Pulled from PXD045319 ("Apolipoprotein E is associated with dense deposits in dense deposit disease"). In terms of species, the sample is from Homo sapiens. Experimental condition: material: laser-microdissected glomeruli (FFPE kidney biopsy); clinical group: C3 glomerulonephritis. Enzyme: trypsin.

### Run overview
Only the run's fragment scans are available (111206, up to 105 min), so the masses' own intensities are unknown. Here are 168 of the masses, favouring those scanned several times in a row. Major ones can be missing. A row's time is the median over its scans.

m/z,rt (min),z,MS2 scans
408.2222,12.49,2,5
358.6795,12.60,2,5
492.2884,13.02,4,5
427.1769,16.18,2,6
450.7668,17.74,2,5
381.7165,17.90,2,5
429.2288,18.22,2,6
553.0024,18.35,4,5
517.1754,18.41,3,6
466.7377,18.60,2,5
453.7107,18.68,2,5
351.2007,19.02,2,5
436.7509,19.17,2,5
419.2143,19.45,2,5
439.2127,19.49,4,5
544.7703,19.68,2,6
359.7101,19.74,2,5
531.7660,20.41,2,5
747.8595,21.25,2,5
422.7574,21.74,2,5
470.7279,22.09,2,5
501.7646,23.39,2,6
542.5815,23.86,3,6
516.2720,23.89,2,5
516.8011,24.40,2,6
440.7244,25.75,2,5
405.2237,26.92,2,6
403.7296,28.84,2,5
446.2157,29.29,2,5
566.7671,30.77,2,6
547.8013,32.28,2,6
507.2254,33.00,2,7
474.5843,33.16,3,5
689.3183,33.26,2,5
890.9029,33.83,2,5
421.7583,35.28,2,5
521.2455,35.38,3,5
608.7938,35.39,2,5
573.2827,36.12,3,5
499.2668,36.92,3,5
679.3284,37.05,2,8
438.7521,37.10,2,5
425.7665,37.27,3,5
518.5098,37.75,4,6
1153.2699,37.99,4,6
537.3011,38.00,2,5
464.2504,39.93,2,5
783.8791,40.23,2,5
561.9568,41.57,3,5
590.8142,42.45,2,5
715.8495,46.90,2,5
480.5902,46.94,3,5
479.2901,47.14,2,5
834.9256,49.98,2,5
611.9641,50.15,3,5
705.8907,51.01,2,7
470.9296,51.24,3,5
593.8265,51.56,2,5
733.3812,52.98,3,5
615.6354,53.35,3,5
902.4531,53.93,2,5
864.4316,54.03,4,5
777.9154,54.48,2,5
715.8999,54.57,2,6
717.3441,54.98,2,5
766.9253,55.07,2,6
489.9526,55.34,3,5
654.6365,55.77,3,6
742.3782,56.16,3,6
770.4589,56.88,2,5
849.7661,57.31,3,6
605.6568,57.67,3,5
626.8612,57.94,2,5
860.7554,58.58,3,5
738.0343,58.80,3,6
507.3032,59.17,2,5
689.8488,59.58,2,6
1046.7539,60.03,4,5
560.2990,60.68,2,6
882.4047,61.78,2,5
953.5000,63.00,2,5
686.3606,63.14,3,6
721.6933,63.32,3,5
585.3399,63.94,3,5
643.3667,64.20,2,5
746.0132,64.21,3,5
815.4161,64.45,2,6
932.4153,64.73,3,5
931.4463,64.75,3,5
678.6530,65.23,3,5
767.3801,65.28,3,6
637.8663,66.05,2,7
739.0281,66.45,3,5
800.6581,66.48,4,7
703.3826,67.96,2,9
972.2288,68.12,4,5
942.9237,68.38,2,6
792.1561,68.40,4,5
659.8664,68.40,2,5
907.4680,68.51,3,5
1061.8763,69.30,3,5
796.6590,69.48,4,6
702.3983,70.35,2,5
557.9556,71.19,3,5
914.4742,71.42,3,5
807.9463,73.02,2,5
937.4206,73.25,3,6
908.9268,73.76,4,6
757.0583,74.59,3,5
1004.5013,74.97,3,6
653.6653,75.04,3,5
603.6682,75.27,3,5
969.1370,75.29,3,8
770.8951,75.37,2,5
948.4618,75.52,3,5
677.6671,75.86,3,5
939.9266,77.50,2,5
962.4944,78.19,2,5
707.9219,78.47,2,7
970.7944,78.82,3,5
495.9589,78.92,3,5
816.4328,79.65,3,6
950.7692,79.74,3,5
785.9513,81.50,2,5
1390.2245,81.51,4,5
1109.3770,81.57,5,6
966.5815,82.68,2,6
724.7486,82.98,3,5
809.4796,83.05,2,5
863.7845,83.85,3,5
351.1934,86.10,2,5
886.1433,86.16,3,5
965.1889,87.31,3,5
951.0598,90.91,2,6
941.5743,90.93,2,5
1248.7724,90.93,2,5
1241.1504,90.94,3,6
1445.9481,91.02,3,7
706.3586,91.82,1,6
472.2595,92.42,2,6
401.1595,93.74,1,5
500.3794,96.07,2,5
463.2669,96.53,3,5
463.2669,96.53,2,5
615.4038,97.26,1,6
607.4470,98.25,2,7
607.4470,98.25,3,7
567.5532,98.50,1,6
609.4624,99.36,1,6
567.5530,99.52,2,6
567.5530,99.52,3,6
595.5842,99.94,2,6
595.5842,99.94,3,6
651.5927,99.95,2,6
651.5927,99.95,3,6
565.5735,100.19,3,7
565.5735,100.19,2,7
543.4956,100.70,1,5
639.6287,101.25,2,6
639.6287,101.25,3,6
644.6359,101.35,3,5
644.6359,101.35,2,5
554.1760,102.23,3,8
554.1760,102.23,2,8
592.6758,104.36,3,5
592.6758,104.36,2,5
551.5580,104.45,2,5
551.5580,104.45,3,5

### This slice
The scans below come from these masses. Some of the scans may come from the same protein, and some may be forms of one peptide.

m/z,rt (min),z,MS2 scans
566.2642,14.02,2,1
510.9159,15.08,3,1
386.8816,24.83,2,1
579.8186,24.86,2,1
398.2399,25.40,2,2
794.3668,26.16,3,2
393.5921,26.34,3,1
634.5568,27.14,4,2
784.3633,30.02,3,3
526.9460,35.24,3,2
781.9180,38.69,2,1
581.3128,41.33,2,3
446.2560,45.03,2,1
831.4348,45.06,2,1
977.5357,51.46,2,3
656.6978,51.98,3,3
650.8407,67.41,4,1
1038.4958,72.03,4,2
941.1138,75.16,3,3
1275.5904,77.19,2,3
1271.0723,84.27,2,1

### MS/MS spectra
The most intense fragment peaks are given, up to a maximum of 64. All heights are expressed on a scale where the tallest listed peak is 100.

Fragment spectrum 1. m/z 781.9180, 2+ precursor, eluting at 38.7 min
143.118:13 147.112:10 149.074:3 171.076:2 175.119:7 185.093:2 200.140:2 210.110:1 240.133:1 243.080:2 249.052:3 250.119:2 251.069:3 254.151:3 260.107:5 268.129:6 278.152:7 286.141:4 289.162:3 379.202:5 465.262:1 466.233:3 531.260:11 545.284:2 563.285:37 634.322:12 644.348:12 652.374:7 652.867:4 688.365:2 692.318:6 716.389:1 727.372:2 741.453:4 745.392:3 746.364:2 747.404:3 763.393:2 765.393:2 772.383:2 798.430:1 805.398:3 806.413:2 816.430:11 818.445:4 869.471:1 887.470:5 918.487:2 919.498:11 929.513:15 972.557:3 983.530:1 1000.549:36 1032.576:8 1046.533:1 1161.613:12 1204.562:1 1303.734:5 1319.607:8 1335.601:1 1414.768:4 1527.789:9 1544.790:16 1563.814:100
Sequence: MQK(+14.02)EITALAPSTMK
Reliability: 90%
Peaks accounted for: 147.112 y1+ | 185.093 int(PS) | 243.080 b2-NH3+ | 260.107 b2+ | 268.129 int(PST-H2O) | 278.152 y2+ | 286.141 int(PST) | 379.202 y3+ | 465.262 b8++ | 466.233 y4+ | 531.260 b4+ | 545.284 y5-H2O+ | 563.285 y5+ | 634.322 y6+ | 644.348 b5+ | 652.374 y12++ | 716.389 y13++ | 727.372 b6-H2O+ | 745.392 b6+ | 747.404 y7+ | 798.430 b7-H2O+ | 816.430 b7+ | 818.445 y8+ | 919.498 y9+ | 929.513 b8+ | 972.557 a9+ | 983.530 b9-NH3+ | 1000.549 b9+ | 1032.576 y10+ | 1161.613 y11+ | 1303.734 y12+ | 1414.768 y13-NH3+

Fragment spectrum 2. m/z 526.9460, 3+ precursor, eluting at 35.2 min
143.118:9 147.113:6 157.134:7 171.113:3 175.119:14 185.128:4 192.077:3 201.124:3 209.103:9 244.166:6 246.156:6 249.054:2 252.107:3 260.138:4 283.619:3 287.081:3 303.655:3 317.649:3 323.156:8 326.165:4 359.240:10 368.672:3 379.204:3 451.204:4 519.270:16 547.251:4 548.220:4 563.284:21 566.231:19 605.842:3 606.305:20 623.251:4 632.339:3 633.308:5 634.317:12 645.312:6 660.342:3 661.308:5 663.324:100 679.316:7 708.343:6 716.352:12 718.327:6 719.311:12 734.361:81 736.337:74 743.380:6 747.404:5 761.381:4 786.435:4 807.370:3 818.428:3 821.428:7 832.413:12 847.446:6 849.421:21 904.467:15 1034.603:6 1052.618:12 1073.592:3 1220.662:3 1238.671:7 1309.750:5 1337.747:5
Sequence: M(+15.99)QK(+14.02)EITALAPSTMK
Reliability: 35%
Peaks accounted for: 147.113 y1+ | 379.204 y3+ | 547.251 b4+ | 563.284 y5+ | 632.339 a5+ | 634.317 y6+ | 660.342 b5+ | 708.343 b13-NH3++ | 743.380 b6-H2O+ | 747.404 y7+ | 761.381 b6+ | 818.428 y8+ | 832.413 b7+

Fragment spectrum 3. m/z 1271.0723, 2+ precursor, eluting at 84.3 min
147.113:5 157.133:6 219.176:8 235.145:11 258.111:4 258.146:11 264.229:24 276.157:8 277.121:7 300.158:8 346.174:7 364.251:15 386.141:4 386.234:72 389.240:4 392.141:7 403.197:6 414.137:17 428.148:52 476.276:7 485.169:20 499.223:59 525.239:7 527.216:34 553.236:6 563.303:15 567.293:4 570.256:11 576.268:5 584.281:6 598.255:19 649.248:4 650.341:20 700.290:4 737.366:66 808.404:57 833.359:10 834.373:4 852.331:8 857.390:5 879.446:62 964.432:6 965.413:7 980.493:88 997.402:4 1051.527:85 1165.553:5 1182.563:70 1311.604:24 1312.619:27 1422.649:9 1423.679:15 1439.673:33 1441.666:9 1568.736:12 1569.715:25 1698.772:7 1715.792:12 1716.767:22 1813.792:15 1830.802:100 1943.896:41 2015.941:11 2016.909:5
Sequence: LC(+47.98)YVALDFEQEMATAASSSSLEK
Reliability: 85%
Peaks accounted for: 147.113 y1+ | 258.111 int(EQ) | 258.146 y2-H2O+ | 276.157 y2+ | 277.121 int(FE) | 300.158 int(ALD) | 389.240 y3+ | 414.137 int(C(+47.98)YV) | 428.148 b3+ | 476.276 y4+ | 485.169 int(C(+47.98)YVA) | 499.223 a4+ | 527.216 b4+ | 563.303 y5+ | 598.255 b5+ | 650.341 y6+ | 737.366 y7+ | 808.404 y8+ | 879.446 y9+ | 980.493 y10+ | 1051.527 y11+ | 1165.553 y12-NH3+ | 1182.563 y12+ | 1311.604 y13+ | 1422.649 y14-NH3+ | 1439.673 y14+ | 1568.736 y15+ | 1698.772 y16-NH3+ | 1715.792 y16+ | 1813.792 y17-NH3+ | 1830.802 y17+ | 1943.896 y18+

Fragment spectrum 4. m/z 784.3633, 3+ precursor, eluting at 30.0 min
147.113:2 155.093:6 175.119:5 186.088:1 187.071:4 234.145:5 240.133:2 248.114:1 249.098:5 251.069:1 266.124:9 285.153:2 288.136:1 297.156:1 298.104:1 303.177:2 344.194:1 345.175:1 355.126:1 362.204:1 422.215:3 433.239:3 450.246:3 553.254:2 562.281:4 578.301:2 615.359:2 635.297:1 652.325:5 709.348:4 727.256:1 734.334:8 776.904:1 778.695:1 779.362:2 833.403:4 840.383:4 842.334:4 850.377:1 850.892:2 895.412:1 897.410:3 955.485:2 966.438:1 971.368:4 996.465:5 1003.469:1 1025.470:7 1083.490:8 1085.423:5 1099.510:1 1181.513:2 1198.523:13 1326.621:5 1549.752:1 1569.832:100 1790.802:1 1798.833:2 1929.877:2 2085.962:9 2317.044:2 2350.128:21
Sequence: HQGVMVGMGQKDSYVGDEAQSK
Reliability: 99%
Peaks accounted for: 147.113 y1+ | 186.088 int(QG) | 234.145 y2+ | 248.114 b2-H2O+ | 249.098 b2-NH3+ | 266.124 b2+ | 288.136 int(GVM) | 344.194 y3-H2O+ | 345.175 y3-NH3+ | 362.204 y3+ | 422.215 b4+ | 433.239 y4+ | 553.254 b5+ | 562.281 y5+ | 635.297 b6-NH3+ | 652.325 b6+ | 709.348 b7+ | 734.334 y7+ | 778.695 precursor-NH3+++ | 833.403 y8+ | 840.383 b8+ | 850.377 y16++ | 895.412 b17++ | 897.410 b9+ | 996.465 y9+ | 1025.470 b10+ | 1083.490 y10+ | 1198.523 y11+ | 1326.621 y12+ | 1798.833 y17+ | 1929.877 y18+ | 2085.962 y20+

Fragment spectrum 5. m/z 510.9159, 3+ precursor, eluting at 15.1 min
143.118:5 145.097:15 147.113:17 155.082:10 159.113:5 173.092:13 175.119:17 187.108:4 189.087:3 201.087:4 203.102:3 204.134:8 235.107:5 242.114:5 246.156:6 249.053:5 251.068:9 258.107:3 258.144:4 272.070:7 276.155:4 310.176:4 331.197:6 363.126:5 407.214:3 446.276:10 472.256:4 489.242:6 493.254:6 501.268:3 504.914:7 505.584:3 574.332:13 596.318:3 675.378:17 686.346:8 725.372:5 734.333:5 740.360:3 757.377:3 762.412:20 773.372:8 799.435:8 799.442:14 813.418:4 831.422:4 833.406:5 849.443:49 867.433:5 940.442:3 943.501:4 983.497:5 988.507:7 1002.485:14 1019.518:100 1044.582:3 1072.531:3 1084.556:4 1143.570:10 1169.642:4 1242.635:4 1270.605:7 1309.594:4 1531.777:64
Sequence: QC(+57.02)VAEGSPQRVN(+0.98)GK
Reliability: 95%
Peaks accounted for: 147.113 y1+ | 187.108 y2-NH3+ | 204.134 y2+ | 272.070 b2-NH3+ | 472.256 y9++ | 504.914 precursor-H2O+++ | 574.332 y5+ | 799.442 y7+ | 943.501 y9+ | 1072.531 y10+ | 1143.570 y11+ | 1242.635 y12+ | 1309.594 b12-H2O+

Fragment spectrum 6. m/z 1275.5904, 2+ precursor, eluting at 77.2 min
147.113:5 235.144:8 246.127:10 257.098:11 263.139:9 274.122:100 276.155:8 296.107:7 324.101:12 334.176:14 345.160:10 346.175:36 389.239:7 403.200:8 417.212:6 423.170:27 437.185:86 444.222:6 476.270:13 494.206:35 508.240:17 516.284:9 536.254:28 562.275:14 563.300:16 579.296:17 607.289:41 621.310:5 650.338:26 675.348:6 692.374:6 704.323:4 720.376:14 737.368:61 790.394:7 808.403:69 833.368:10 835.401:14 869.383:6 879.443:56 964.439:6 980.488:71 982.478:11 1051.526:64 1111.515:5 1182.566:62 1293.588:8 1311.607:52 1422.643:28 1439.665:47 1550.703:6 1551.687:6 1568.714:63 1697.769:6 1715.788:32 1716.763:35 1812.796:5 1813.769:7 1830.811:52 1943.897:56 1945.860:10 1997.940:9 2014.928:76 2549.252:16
Relative to scan 3, this peptide measures about 9.04 Da heavier. The peaks in common include that scan's y11+, y12+, y13+, y14+, y15+, y16+, y17+ and y18+. Moved by the same mass: scan 3's b3+ to 437.185, b4+ to 536.254, b5+ to 607.289.
Sequence: LC(+57.02)YVALDFEQEMATAASSSSLEK
Reliability: 99%
Peaks accounted for: 147.113 y1+ | 235.144 int(YV-CO) | 246.127 a2+ | 263.139 int(YV) | 274.122 b2+ | 276.155 y2+ | 296.107 int(C(+57.02)Y-CO) | 324.101 int(C(+57.02)Y) | 334.176 int(YVA) | 389.239 y3+ | 423.170 int(C(+57.02)YV) | 437.185 b3+ | 476.270 y4+ | 494.206 int(C(+57.02)YVA) | 536.254 b4+ | 563.300 y5+ | 579.296 a5+ | 607.289 b5+ | 650.338 y6+ | 720.376 b6+ | 737.368 y7+ | 790.394 y8-H2O+ | 808.403 y8+ | 835.401 b7+ | 879.443 y9+ | 980.488 y10+ | 982.478 b8+ | 1051.526 y11+ | 1111.515 b9+ | 1182.566 y12+ | 1293.588 y13-H2O+ | 1311.607 y13+ | 1422.643 y14-NH3+ | 1439.665 y14+ | 1550.703 y15-H2O+ | 1551.687 y15-NH3+ | 1568.714 y15+ | 1697.769 y16-H2O+ | 1715.788 y16+ | 1812.796 y17-H2O+ | 1813.769 y17-NH3+ | 1830.811 y17+ | 1943.897 y18+ | 2014.928 y19+

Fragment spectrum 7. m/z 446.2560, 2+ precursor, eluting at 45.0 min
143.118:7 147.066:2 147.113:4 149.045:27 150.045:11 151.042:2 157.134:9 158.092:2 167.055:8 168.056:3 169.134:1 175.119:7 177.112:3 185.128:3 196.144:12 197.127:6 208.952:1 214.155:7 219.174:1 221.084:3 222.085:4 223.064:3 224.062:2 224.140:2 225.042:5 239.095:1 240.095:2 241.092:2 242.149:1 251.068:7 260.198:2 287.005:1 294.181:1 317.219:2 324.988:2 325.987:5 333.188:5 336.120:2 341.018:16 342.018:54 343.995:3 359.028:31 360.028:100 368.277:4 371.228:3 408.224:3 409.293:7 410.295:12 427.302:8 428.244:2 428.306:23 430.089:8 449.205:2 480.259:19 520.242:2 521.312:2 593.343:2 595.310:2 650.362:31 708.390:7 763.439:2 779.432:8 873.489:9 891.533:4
Sequence: QIGIFSAR
Reliability: 90%
Peaks accounted for: 158.092 y1-NH3+ | 175.119 y1+ | 214.155 a2+ | 224.140 b2-H2O+ | 242.149 b2+ | 333.188 y3+ | 480.259 y4+ | 593.343 y5+ | 650.362 y6+ | 763.439 y7+

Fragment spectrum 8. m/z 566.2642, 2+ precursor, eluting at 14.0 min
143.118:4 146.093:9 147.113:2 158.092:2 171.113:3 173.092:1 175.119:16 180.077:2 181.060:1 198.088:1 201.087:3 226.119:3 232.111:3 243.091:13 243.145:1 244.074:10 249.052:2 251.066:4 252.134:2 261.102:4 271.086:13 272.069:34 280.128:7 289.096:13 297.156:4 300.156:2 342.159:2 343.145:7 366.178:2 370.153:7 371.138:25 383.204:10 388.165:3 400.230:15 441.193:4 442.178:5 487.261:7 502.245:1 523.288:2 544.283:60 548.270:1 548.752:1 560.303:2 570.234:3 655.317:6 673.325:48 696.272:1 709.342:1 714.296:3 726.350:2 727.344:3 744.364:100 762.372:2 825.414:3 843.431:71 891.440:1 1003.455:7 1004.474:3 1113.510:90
Against scan 5, the neutral mass is about 399.21 Da lighter. Shifted by that mass: scan 5's y5+ to 175.119 (y1+ here), y7+ to 400.230 (y3+ here), y9+ to 544.283 (y5+ here), y10+ to 673.325 (y6+ here), y11+ to 744.364 (y7+ here).
Sequence: QC(+57.02)VAEGSPQR
Reliability: 99%
Peaks accounted for: 143.118 int(VA-CO) | 158.092 y1-NH3+ | 171.113 int(VA) | 173.092 int(AE-CO) | 175.119 y1+ | 201.087 int(AE) | 226.119 int(PQ) | 261.102 a2+ | 271.086 b2-H2O+ | 272.069 b2-NH3+ | 289.096 b2+ | 300.156 int(VAE) | 370.153 b3-H2O+ | 371.138 b3-NH3+ | 383.204 y3-NH3+ | 388.165 b3+ | 400.230 y3+ | 441.193 b4-H2O+ | 442.178 b4-NH3+ | 487.261 y4+ | 544.283 y5+ | 570.234 b5-H2O+ | 655.317 y6-H2O+ | 673.325 y6+ | 726.350 y7-H2O+ | 727.344 y7-NH3+ | 744.364 y7+ | 825.414 y8-H2O+ | 843.431 y8+ | 1003.455 y9+

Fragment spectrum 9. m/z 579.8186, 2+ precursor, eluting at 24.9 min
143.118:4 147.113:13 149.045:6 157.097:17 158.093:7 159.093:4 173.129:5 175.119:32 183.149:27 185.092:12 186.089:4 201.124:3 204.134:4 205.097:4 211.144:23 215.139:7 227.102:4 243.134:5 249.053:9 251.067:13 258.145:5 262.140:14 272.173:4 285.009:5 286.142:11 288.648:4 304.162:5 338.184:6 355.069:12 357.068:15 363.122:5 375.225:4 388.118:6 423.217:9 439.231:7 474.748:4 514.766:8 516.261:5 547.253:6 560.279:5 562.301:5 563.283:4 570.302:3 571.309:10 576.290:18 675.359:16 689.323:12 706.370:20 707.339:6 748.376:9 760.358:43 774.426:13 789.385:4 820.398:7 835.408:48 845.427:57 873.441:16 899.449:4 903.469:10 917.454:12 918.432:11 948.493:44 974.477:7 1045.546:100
Sequence: LPLEGNTMRK
Reliability: 98%
Peaks accounted for: 147.113 y1+ | 183.149 a2+ | 211.144 b2+ | 474.748 y8++ | 514.766 y9-NH3++ | 571.309 precursor-NH3++ | 706.370 y6+ | 835.408 y7+ | 948.493 y8+ | 1045.546 y9+

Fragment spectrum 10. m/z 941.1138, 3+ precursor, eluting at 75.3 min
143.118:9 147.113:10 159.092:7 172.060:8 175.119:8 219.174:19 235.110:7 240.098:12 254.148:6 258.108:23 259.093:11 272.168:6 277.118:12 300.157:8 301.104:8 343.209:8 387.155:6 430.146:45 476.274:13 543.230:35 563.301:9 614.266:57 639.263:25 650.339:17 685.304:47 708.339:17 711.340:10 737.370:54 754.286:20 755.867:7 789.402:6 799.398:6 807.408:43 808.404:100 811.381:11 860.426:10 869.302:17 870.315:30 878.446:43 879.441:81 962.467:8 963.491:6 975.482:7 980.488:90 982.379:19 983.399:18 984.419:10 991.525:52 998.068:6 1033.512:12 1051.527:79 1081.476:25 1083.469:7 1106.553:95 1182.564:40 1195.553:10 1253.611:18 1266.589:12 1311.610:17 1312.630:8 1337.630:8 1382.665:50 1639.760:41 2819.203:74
Relative to scan 6, the neutral mass is about 271.15 Da heavier. Recurring here: that scan's y6+, y7+, y8+, y9+, y10+, y11+, y12+ and y13+. Shifted by that mass: scan 6's b3+ to 708.339 (b5+ here), b4+ to 807.408 (b6+ here), b5+ to 878.446 (b7+ here), b6+ to 991.525 (b8+ here), b7+ to 1106.553 (b9+ here).
Sequence: EK(+14.02)LC(+57.02)YVALDFEQEMATAASSSSLEK
Reliability: 80%
Runners-up: E(+14.02)KLC(+57.02)YVALDFEQEMATAASSSSLEK (confidence 10%)
Peaks accounted for under the best match: 147.113 y1+ | 240.098 int(EQ-H2O) | 254.148 b2-H2O+ | 258.108 int(EQ) | 277.118 int(FE) | 300.157 int(ALD) | 476.274 y4+ | 563.301 y5+ | 650.339 y6+ | 708.339 b5+ | 711.340 y14-H2O++ | 737.370 y7+ | 755.867 b12++ | 789.402 b6-H2O+ | 807.408 b6+ | 808.404 y8+ | 811.381 b13-H2O++ | 860.426 b7-H2O+ | 878.446 b7+ | 879.441 y9+ | 962.467 y10-H2O+ | 980.488 y10+ | 991.525 b8+ | 1033.512 y11-H2O+ | 1051.527 y11+ | 1106.553 b9+ | 1182.564 y12+ | 1253.611 b10+ | 1266.589 y23-H2O++ | 1311.610 y13+ | 1337.630 y24-H2O++ | 1382.665 b11+ | 1639.760 b13+

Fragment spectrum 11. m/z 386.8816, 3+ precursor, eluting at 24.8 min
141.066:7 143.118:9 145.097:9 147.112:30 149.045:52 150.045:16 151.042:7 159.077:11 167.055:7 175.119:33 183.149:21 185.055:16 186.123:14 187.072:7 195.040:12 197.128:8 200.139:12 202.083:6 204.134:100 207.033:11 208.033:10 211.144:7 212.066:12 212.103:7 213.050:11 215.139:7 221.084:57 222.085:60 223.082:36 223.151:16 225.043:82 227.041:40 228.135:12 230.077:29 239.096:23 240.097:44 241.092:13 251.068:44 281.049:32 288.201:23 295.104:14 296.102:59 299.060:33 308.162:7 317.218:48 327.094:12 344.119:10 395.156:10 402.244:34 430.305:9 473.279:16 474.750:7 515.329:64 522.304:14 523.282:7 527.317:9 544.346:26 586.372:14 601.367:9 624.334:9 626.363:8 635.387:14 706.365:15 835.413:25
The same neutral mass as scan 9, in a different charge state and at about the same time. Shared peaks include scan 9's b2+, y1+, y6+, y7+ and y8++.
Sequence: LPLEGNTMRK
Reliability: 90%
Peaks accounted for: 147.112 y1+ | 183.149 a2+ | 211.144 b2+ | 474.750 y8++ | 523.282 y9++ | 624.334 b6+ | 706.365 y6+ | 835.413 y7+
Likely interfering peptide: DNNLLGK, 2+, precursor 387.21. Ions: 204.134 y2+ | 230.077 b2+ | 317.218 y3+ | 344.119 b3+ | 430.305 y4+ | 544.346 y5+

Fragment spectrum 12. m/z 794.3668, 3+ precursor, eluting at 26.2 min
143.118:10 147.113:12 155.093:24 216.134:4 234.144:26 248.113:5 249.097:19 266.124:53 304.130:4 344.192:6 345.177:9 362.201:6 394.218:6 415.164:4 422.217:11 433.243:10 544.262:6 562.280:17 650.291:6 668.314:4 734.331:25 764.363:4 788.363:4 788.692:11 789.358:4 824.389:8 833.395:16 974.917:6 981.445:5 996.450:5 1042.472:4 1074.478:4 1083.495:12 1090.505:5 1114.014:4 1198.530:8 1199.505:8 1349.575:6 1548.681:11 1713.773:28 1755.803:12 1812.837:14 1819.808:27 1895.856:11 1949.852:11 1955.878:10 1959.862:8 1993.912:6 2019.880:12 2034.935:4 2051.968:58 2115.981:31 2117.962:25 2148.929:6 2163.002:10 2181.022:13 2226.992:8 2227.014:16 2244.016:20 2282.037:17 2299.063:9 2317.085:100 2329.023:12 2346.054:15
Relative to scan 4, this peptide measures about 30.01 Da heavier. Shared peaks include scan 4's y3+, y4+, y5+, y7+, y8+, y9+, y10+ and y11+. Moved by the same mass: scan 4's y18+ to 1959.862, y20+ to 2115.981.
Sequence: HQGVM(+15.99)VGMGQK(+14.02)DSYVGDEAQSK
Reliability: 80%
Peaks accounted for: 147.113 y1+ | 216.134 y2-H2O+ | 234.144 y2+ | 248.113 b2-H2O+ | 249.097 b2-NH3+ | 266.124 b2+ | 304.130 int(GVM(+15.99)) | 344.192 y3-H2O+ | 345.177 y3-NH3+ | 362.201 y3+ | 394.218 a4+ | 422.217 b4+ | 433.243 y4+ | 544.262 y5-H2O+ | 562.280 y5+ | 668.314 b6+ | 734.331 y7+ | 788.363 precursor-H2O+++ | 788.692 precursor-NH3+++ | 824.389 b15++ | 833.395 y8+ | 974.917 b18++ | 996.450 y9+ | 1074.478 b20++ | 1083.495 y10+ | 1114.014 y21-NH3++ | 1198.530 y11+ | 1548.681 b14+ | 1713.773 y16+ | 1755.803 b17-CH4SO+ | 1812.837 y17+ | 1819.808 b17+ | 1955.878 b19-CH4SO+ | 1959.862 y18+ | 2019.880 b19+ | 2051.968 y20-CH4SO+ | 2115.981 y20+ | 2226.992 y21-NH3+ | 2244.016 y21+

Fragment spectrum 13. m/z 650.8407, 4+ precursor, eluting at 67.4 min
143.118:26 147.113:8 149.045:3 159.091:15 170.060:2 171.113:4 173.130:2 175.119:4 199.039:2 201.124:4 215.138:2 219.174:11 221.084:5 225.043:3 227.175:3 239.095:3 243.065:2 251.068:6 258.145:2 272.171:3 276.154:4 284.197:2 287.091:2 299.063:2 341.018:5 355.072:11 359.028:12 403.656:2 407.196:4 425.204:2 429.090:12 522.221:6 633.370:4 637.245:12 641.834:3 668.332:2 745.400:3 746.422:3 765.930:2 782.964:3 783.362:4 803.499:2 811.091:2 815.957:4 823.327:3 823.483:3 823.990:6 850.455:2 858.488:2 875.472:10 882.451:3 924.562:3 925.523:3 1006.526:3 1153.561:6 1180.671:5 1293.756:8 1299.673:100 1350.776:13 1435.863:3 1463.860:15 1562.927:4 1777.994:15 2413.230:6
Sequence: GILTLK(+14.02)YPIE(+14.02)HGIVTNWDDMEK
Reliability: 85%
Peaks accounted for: 143.118 a2+ | 147.113 y1+ | 159.091 imm W | 171.113 b2+ | 258.145 y2-H2O+ | 276.154 y2+ | 284.197 b3+ | 403.656 y6-NH3++ | 407.196 y3+ | 522.221 y4+ | 637.245 y5+ | 803.499 b7+ | 823.327 y6+ | 823.483 b15-H2O++ | 823.990 b15-H2O++ 13C | 1293.756 b11+ | 1350.776 b12+ | 1435.863 a13+ | 1463.860 b13+ | 1562.927 b14+ | 2413.230 y20-NH3+

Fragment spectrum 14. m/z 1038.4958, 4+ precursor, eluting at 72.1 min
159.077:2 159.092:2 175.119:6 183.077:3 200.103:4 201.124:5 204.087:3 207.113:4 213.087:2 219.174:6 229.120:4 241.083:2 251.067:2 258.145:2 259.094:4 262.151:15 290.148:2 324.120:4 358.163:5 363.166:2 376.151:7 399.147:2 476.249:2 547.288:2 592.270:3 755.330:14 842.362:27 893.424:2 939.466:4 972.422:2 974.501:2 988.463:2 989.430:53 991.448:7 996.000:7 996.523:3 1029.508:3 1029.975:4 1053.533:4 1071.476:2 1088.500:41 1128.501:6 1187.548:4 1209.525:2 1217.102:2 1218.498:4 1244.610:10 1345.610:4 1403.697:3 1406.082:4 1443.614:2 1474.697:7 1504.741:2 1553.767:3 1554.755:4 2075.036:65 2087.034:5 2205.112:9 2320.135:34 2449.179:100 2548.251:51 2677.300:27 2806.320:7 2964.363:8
Sequence: SFQLAVETFHQQHPQVIDVDEVEETGVVFSYNTDSR
Reliability: 99%
Peaks accounted for: 159.077 int(TG) | 175.119 y1+ | 201.124 int(VE-CO) | 207.113 a2+ | 229.120 int(VE) | 241.083 int(EE-H2O) | 258.145 int(TGV) | 259.094 int(EE) | 262.151 y2+ | 358.163 int(EVE) | 363.166 b3+ | 476.249 b4+ | 547.288 b5+ | 592.270 y5+ | 755.330 y6+ | 842.362 y7+ | 939.466 b16++ | 989.430 y8+ | 996.000 b17++ | 1053.533 b18++ | 1071.476 y9-NH3+ | 1088.500 y9+ | 1474.697 y13+ | 1553.767 b13+ | 2205.112 b19+ | 2320.135 b20+ | 2449.179 b21+ | 2548.251 b22+ | 2677.300 b23+ | 2806.320 b24+ | 2964.363 b26+

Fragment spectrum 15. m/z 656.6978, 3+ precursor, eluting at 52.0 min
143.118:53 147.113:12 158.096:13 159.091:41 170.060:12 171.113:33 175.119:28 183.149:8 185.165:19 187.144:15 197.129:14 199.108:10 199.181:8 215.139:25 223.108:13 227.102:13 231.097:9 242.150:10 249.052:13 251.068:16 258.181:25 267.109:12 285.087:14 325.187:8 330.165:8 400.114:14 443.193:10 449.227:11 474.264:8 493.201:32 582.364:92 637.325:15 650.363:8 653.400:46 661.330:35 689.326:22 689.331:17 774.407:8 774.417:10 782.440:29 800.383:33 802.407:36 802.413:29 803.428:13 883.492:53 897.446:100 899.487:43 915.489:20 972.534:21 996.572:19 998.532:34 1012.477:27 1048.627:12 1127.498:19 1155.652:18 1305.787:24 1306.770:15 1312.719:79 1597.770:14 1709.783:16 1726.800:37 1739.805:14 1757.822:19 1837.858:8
Sequence: no peptide assigned

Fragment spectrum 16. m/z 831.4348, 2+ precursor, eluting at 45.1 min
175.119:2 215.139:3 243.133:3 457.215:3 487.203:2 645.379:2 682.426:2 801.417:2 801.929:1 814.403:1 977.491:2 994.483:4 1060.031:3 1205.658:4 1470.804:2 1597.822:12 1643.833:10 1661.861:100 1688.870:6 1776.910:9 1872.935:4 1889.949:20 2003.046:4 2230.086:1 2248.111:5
Sequence: RGGADTYSVPSVLSPR
Reliability: 60%
Peaks accounted for: 175.119 y1+ | 457.215 b5+ | 1205.658 y11+ | 1661.861 precursor+
Likely interfering peptide: LEEDINSSMTNSTAASRPPVTLR, 3+, precursor 830.41. Ions: 243.133 b2+ | 487.203 b4+ | 682.426 y6+ | 1470.804 y14+ | 1688.870 y16+ | 1889.949 y18+ | 2003.046 y19+

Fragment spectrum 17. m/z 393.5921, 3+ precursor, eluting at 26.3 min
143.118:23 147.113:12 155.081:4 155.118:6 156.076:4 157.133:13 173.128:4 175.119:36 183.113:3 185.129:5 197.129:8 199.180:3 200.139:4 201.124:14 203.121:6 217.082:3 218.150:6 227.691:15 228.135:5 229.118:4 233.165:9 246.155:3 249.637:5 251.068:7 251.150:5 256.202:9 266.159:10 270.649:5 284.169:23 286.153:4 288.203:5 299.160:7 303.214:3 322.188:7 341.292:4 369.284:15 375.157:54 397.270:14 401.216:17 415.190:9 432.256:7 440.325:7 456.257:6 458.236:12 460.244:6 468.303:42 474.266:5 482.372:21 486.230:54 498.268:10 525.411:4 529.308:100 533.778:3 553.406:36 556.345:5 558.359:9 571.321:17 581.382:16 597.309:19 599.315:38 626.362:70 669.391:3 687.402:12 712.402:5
Sequence: IK(+14.02)IIAPPERK
Reliability: 85%
Peaks accounted for: 147.113 y1+ | 256.202 b2+ | 303.214 y2+ | 341.292 a3+ | 369.284 b3+ | 432.256 y3+ | 440.325 int(K(+14.02)IIA) | 482.372 b4+ | 525.411 a5+ | 529.308 y4+ | 553.406 b5+ | 626.362 y5+

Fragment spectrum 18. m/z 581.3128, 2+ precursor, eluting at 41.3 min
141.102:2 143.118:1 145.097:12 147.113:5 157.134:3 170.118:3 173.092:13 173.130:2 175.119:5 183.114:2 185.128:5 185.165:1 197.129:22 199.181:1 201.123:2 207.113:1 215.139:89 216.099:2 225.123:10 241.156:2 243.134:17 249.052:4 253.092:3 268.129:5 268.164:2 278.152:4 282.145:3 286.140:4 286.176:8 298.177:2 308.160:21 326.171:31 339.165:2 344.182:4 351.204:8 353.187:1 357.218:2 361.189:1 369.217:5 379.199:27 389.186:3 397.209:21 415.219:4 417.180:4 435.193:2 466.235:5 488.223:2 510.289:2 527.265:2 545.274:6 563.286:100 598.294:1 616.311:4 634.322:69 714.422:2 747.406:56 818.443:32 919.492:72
Relative to scan 1, the neutral mass is about 401.21 Da lighter. The peaks in common include scan 1's y2+, y3+, y4+, y5+, y6+, y7+, y8+ and y9+. Moved by the same mass: scan 1's b5+ to 243.134 (b2+ here), b6+ to 344.182 (b3+ here), b7+ to 415.219 (b4+ here).
Sequence: EITALAPSTMK
Reliability: 99%
Peaks accounted for: 145.097 int(TA-CO) | 147.113 y1+ | 157.134 int(AL-CO) | 173.092 int(TA) | 185.128 int(AL) | 215.139 a2+ | 225.123 b2-H2O+ | 243.134 b2+ | 268.129 int(PST-H2O) | 268.164 int(ITA-H2O) | 278.152 y2+ | 282.145 y5++ | 286.140 int(PST) | 286.176 int(ITA) | 326.171 b3-H2O+ | 344.182 b3+ | 361.189 y3-H2O+ | 379.199 y3+ | 397.209 b4-H2O+ | 415.219 b4+ | 417.180 int(PSTM) | 466.235 y4+ | 510.289 b5-H2O+ | 545.274 y5-H2O+ | 563.286 y5+ | 616.311 y6-H2O+ | 634.322 y6+ | 747.406 y7+ | 818.443 y8+ | 919.492 y9+

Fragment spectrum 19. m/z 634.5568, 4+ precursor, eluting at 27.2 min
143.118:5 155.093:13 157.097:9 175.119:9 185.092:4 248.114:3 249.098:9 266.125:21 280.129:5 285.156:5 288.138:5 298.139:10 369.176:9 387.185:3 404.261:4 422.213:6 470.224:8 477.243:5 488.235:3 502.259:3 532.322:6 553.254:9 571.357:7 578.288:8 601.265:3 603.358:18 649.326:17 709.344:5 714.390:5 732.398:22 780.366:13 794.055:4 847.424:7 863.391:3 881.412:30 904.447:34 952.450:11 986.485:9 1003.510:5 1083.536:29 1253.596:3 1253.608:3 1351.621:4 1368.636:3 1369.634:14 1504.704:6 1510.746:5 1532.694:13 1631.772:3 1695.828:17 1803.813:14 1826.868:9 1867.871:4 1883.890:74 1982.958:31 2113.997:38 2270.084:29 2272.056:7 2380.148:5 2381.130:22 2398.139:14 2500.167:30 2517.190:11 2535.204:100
Relative to scan 4, the neutral mass is about 184.13 Da heavier. Shared peaks include that scan's b2+, b4+, b5+ and b7+. Shifted by that mass: scan 4's y12+ to 1510.746 (y13+ here), y17+ to 1982.958 (y18+ here), y18+ to 2113.997 (y19+ here), y20+ to 2270.084 (y21+ here).
Sequence: HQGVMVGMGQK(+14.02)DSYVGDEAQSK(+14.02)R
Reliability: 90%
Peaks accounted for: 157.097 int(GV) | 175.119 y1+ | 248.114 b2-H2O+ | 249.098 b2-NH3+ | 266.125 b2+ | 285.156 int(QGV) | 288.138 int(GVM) | 404.261 y3+ | 422.213 b4+ | 502.259 y9++ | 532.322 y4+ | 553.254 b5+ | 603.358 y5+ | 709.344 b7+ | 714.390 y6-H2O+ | 732.398 y6+ | 847.424 y7+ | 904.447 y8+ | 986.485 y9-NH3+ | 1003.510 y9+ | 1253.608 y11+ | 1351.621 b13-H2O+ | 1368.636 y12+ | 1369.634 b13+ | 1504.704 a14+ | 1510.746 y13+ | 1532.694 b14+ | 1631.772 b15+ | 1695.828 y15+ | 1803.813 b17+ | 1826.868 y16+ | 1883.890 y17+ | 1982.958 y18+ | 2113.997 y19+ | 2270.084 y21+ | 2380.148 y22-H2O+ | 2381.130 y22-NH3+ | 2398.139 y22+ | 2535.204 precursor+

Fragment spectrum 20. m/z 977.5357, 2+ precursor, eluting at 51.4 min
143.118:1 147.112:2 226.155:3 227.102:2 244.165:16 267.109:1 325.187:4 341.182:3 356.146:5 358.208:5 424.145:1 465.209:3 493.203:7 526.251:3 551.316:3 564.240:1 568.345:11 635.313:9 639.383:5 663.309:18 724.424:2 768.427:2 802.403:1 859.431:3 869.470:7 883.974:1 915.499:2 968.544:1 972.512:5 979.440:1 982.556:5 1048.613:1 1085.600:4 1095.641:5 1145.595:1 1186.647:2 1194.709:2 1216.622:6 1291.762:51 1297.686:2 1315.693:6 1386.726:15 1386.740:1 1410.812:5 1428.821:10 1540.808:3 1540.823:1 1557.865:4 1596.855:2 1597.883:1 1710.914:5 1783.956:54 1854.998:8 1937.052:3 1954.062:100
Sequence: VAPEEHPVLLTEAPLNPK
Reliability: 99%
Peaks accounted for: 143.118 a2+ | 147.112 y1+ | 226.155 y2-H2O+ | 227.102 int(PE) | 244.165 y2+ | 267.109 int(EH) | 325.187 int(PLN) | 341.182 y3-NH3+ | 356.146 int(PEE) | 358.208 y3+ | 493.203 int(PEEH) | 526.251 b5+ | 551.316 y5-NH3+ | 568.345 y5+ | 635.313 a6+ | 639.383 y6+ | 663.309 b6+ | 768.427 y7+ | 859.431 b8+ | 869.470 y8+ | 883.974 y16-NH3++ | 972.512 b9+ | 982.556 y9+ | 1085.600 b10+ | 1095.641 y10+ | 1186.647 b11+ | 1194.709 y11+ | 1291.762 y12+ | 1297.686 b12-H2O+ | 1315.693 b12+ | 1386.726 b13+ | 1410.812 y13-H2O+ | 1428.821 y13+ | 1540.823 y14-NH3+ | 1557.865 y14+ | 1596.855 b15+ | 1710.914 b16+ | 1783.956 y16+ | 1854.998 y17+ | 1954.062 precursor+

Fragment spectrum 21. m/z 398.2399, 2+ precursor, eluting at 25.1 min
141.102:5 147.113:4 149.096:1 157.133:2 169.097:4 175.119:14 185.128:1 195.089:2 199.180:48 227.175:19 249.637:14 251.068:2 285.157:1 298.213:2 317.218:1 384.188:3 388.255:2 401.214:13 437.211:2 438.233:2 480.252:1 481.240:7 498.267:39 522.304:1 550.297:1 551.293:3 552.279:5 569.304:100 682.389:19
Sequence: IIAPPER
Reliability: 98%
Peaks accounted for: 141.102 int(AP-CO) | 157.133 int(IA-CO) | 169.097 int(AP) | 175.119 y1+ | 185.128 int(IA) | 199.180 a2+ | 227.175 b2+ | 249.637 y4++ | 285.157 y5++ | 298.213 b3+ | 384.188 y3-NH3+ | 401.214 y3+ | 480.252 y4-H2O+ | 481.240 y4-NH3+ | 498.267 y4+ | 551.293 y5-H2O+ | 552.279 y5-NH3+ | 569.304 y5+ | 682.389 y6+

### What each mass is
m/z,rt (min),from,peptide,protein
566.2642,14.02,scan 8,QC(+57.02)VAEGSPQR,NID1
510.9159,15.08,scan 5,QC(+57.02)VAEGSPQRVN(+0.98)GK,NID1
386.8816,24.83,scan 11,LPLEGNTMRK,NID1
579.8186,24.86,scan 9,LPLEGNTMRK,NID1
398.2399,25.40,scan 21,IIAPPER,ACTG1 (or a close relative)
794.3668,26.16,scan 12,HQGVM(+15.99)VGMGQK(+14.02)DSYVGDEAQSK (uncertain),"ACTG1 (or a close relative), if the peptide is right"
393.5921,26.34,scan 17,IK(+14.02)IIAPPERK,ACTG1 (or a close relative)
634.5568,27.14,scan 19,HQGVMVGMGQK(+14.02)DSYVGDEAQSK(+14.02)R,ACTG1 (or a close relative)
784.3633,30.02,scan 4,HQGVMVGMGQKDSYVGDEAQSK,ACTG1 (or a close relative)
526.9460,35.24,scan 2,M(+15.99)QK(+14.02)EITALAPSTMK (only a guess),"ACTG1 (or a close relative), if the peptide is right"
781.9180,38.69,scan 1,MQK(+14.02)EITALAPSTMK,ACTG1 (or a close relative)
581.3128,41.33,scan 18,EITALAPSTMK,ACTG1 (or a close relative)
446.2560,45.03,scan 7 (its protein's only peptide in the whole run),QIGIFSAR,CD177 (rests on one peptide)
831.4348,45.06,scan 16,RGGADTYSVPSVLSPR (uncertain),"NID1, if the peptide is right"
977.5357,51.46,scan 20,VAPEEHPVLLTEAPLNPK,ACTG1 (or a close relative)
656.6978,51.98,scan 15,unassigned,-
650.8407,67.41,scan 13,GILTLK(+14.02)YPIE(+14.02)HGIVTNWDDMEK,ACTG1 (or a close relative)
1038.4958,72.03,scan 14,SFQLAVETFHQQHPQVIDVDEVEETGVVFSYNTDSR,NID1
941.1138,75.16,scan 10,EK(+14.02)LC(+57.02)YVALDFEQEMATAASSSSLEK (site uncertain),ACTG1 (or a close relative)
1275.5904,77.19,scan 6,LC(+57.02)YVALDFEQEMATAASSSSLEK,ACTG1 (or a close relative)
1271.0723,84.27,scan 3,LC(+47.98)YVALDFEQEMATAASSSSLEK,ACTG1 (or a close relative)

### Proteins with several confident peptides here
- Scans 1, 3, 4, 6, 10, 13, 17, 18, 19, 20 and 21: 10 peptides of Actin, cytoplasmic 2 (ACTG1, P63261). These scans cover residues 40-84, 96-113, 214-238 and 313-336 of its 375 residues. Each could also come from a close relative. Scans 2 and 12 may belong here too.
- Scans 5, 8, 9, 11 and 14: 4 peptides of Nidogen-1 (NID1, P14543). These scans cover residues 352-387, 424-437 and 957-966 of its 1247 residues. Scan 16 may belong here too.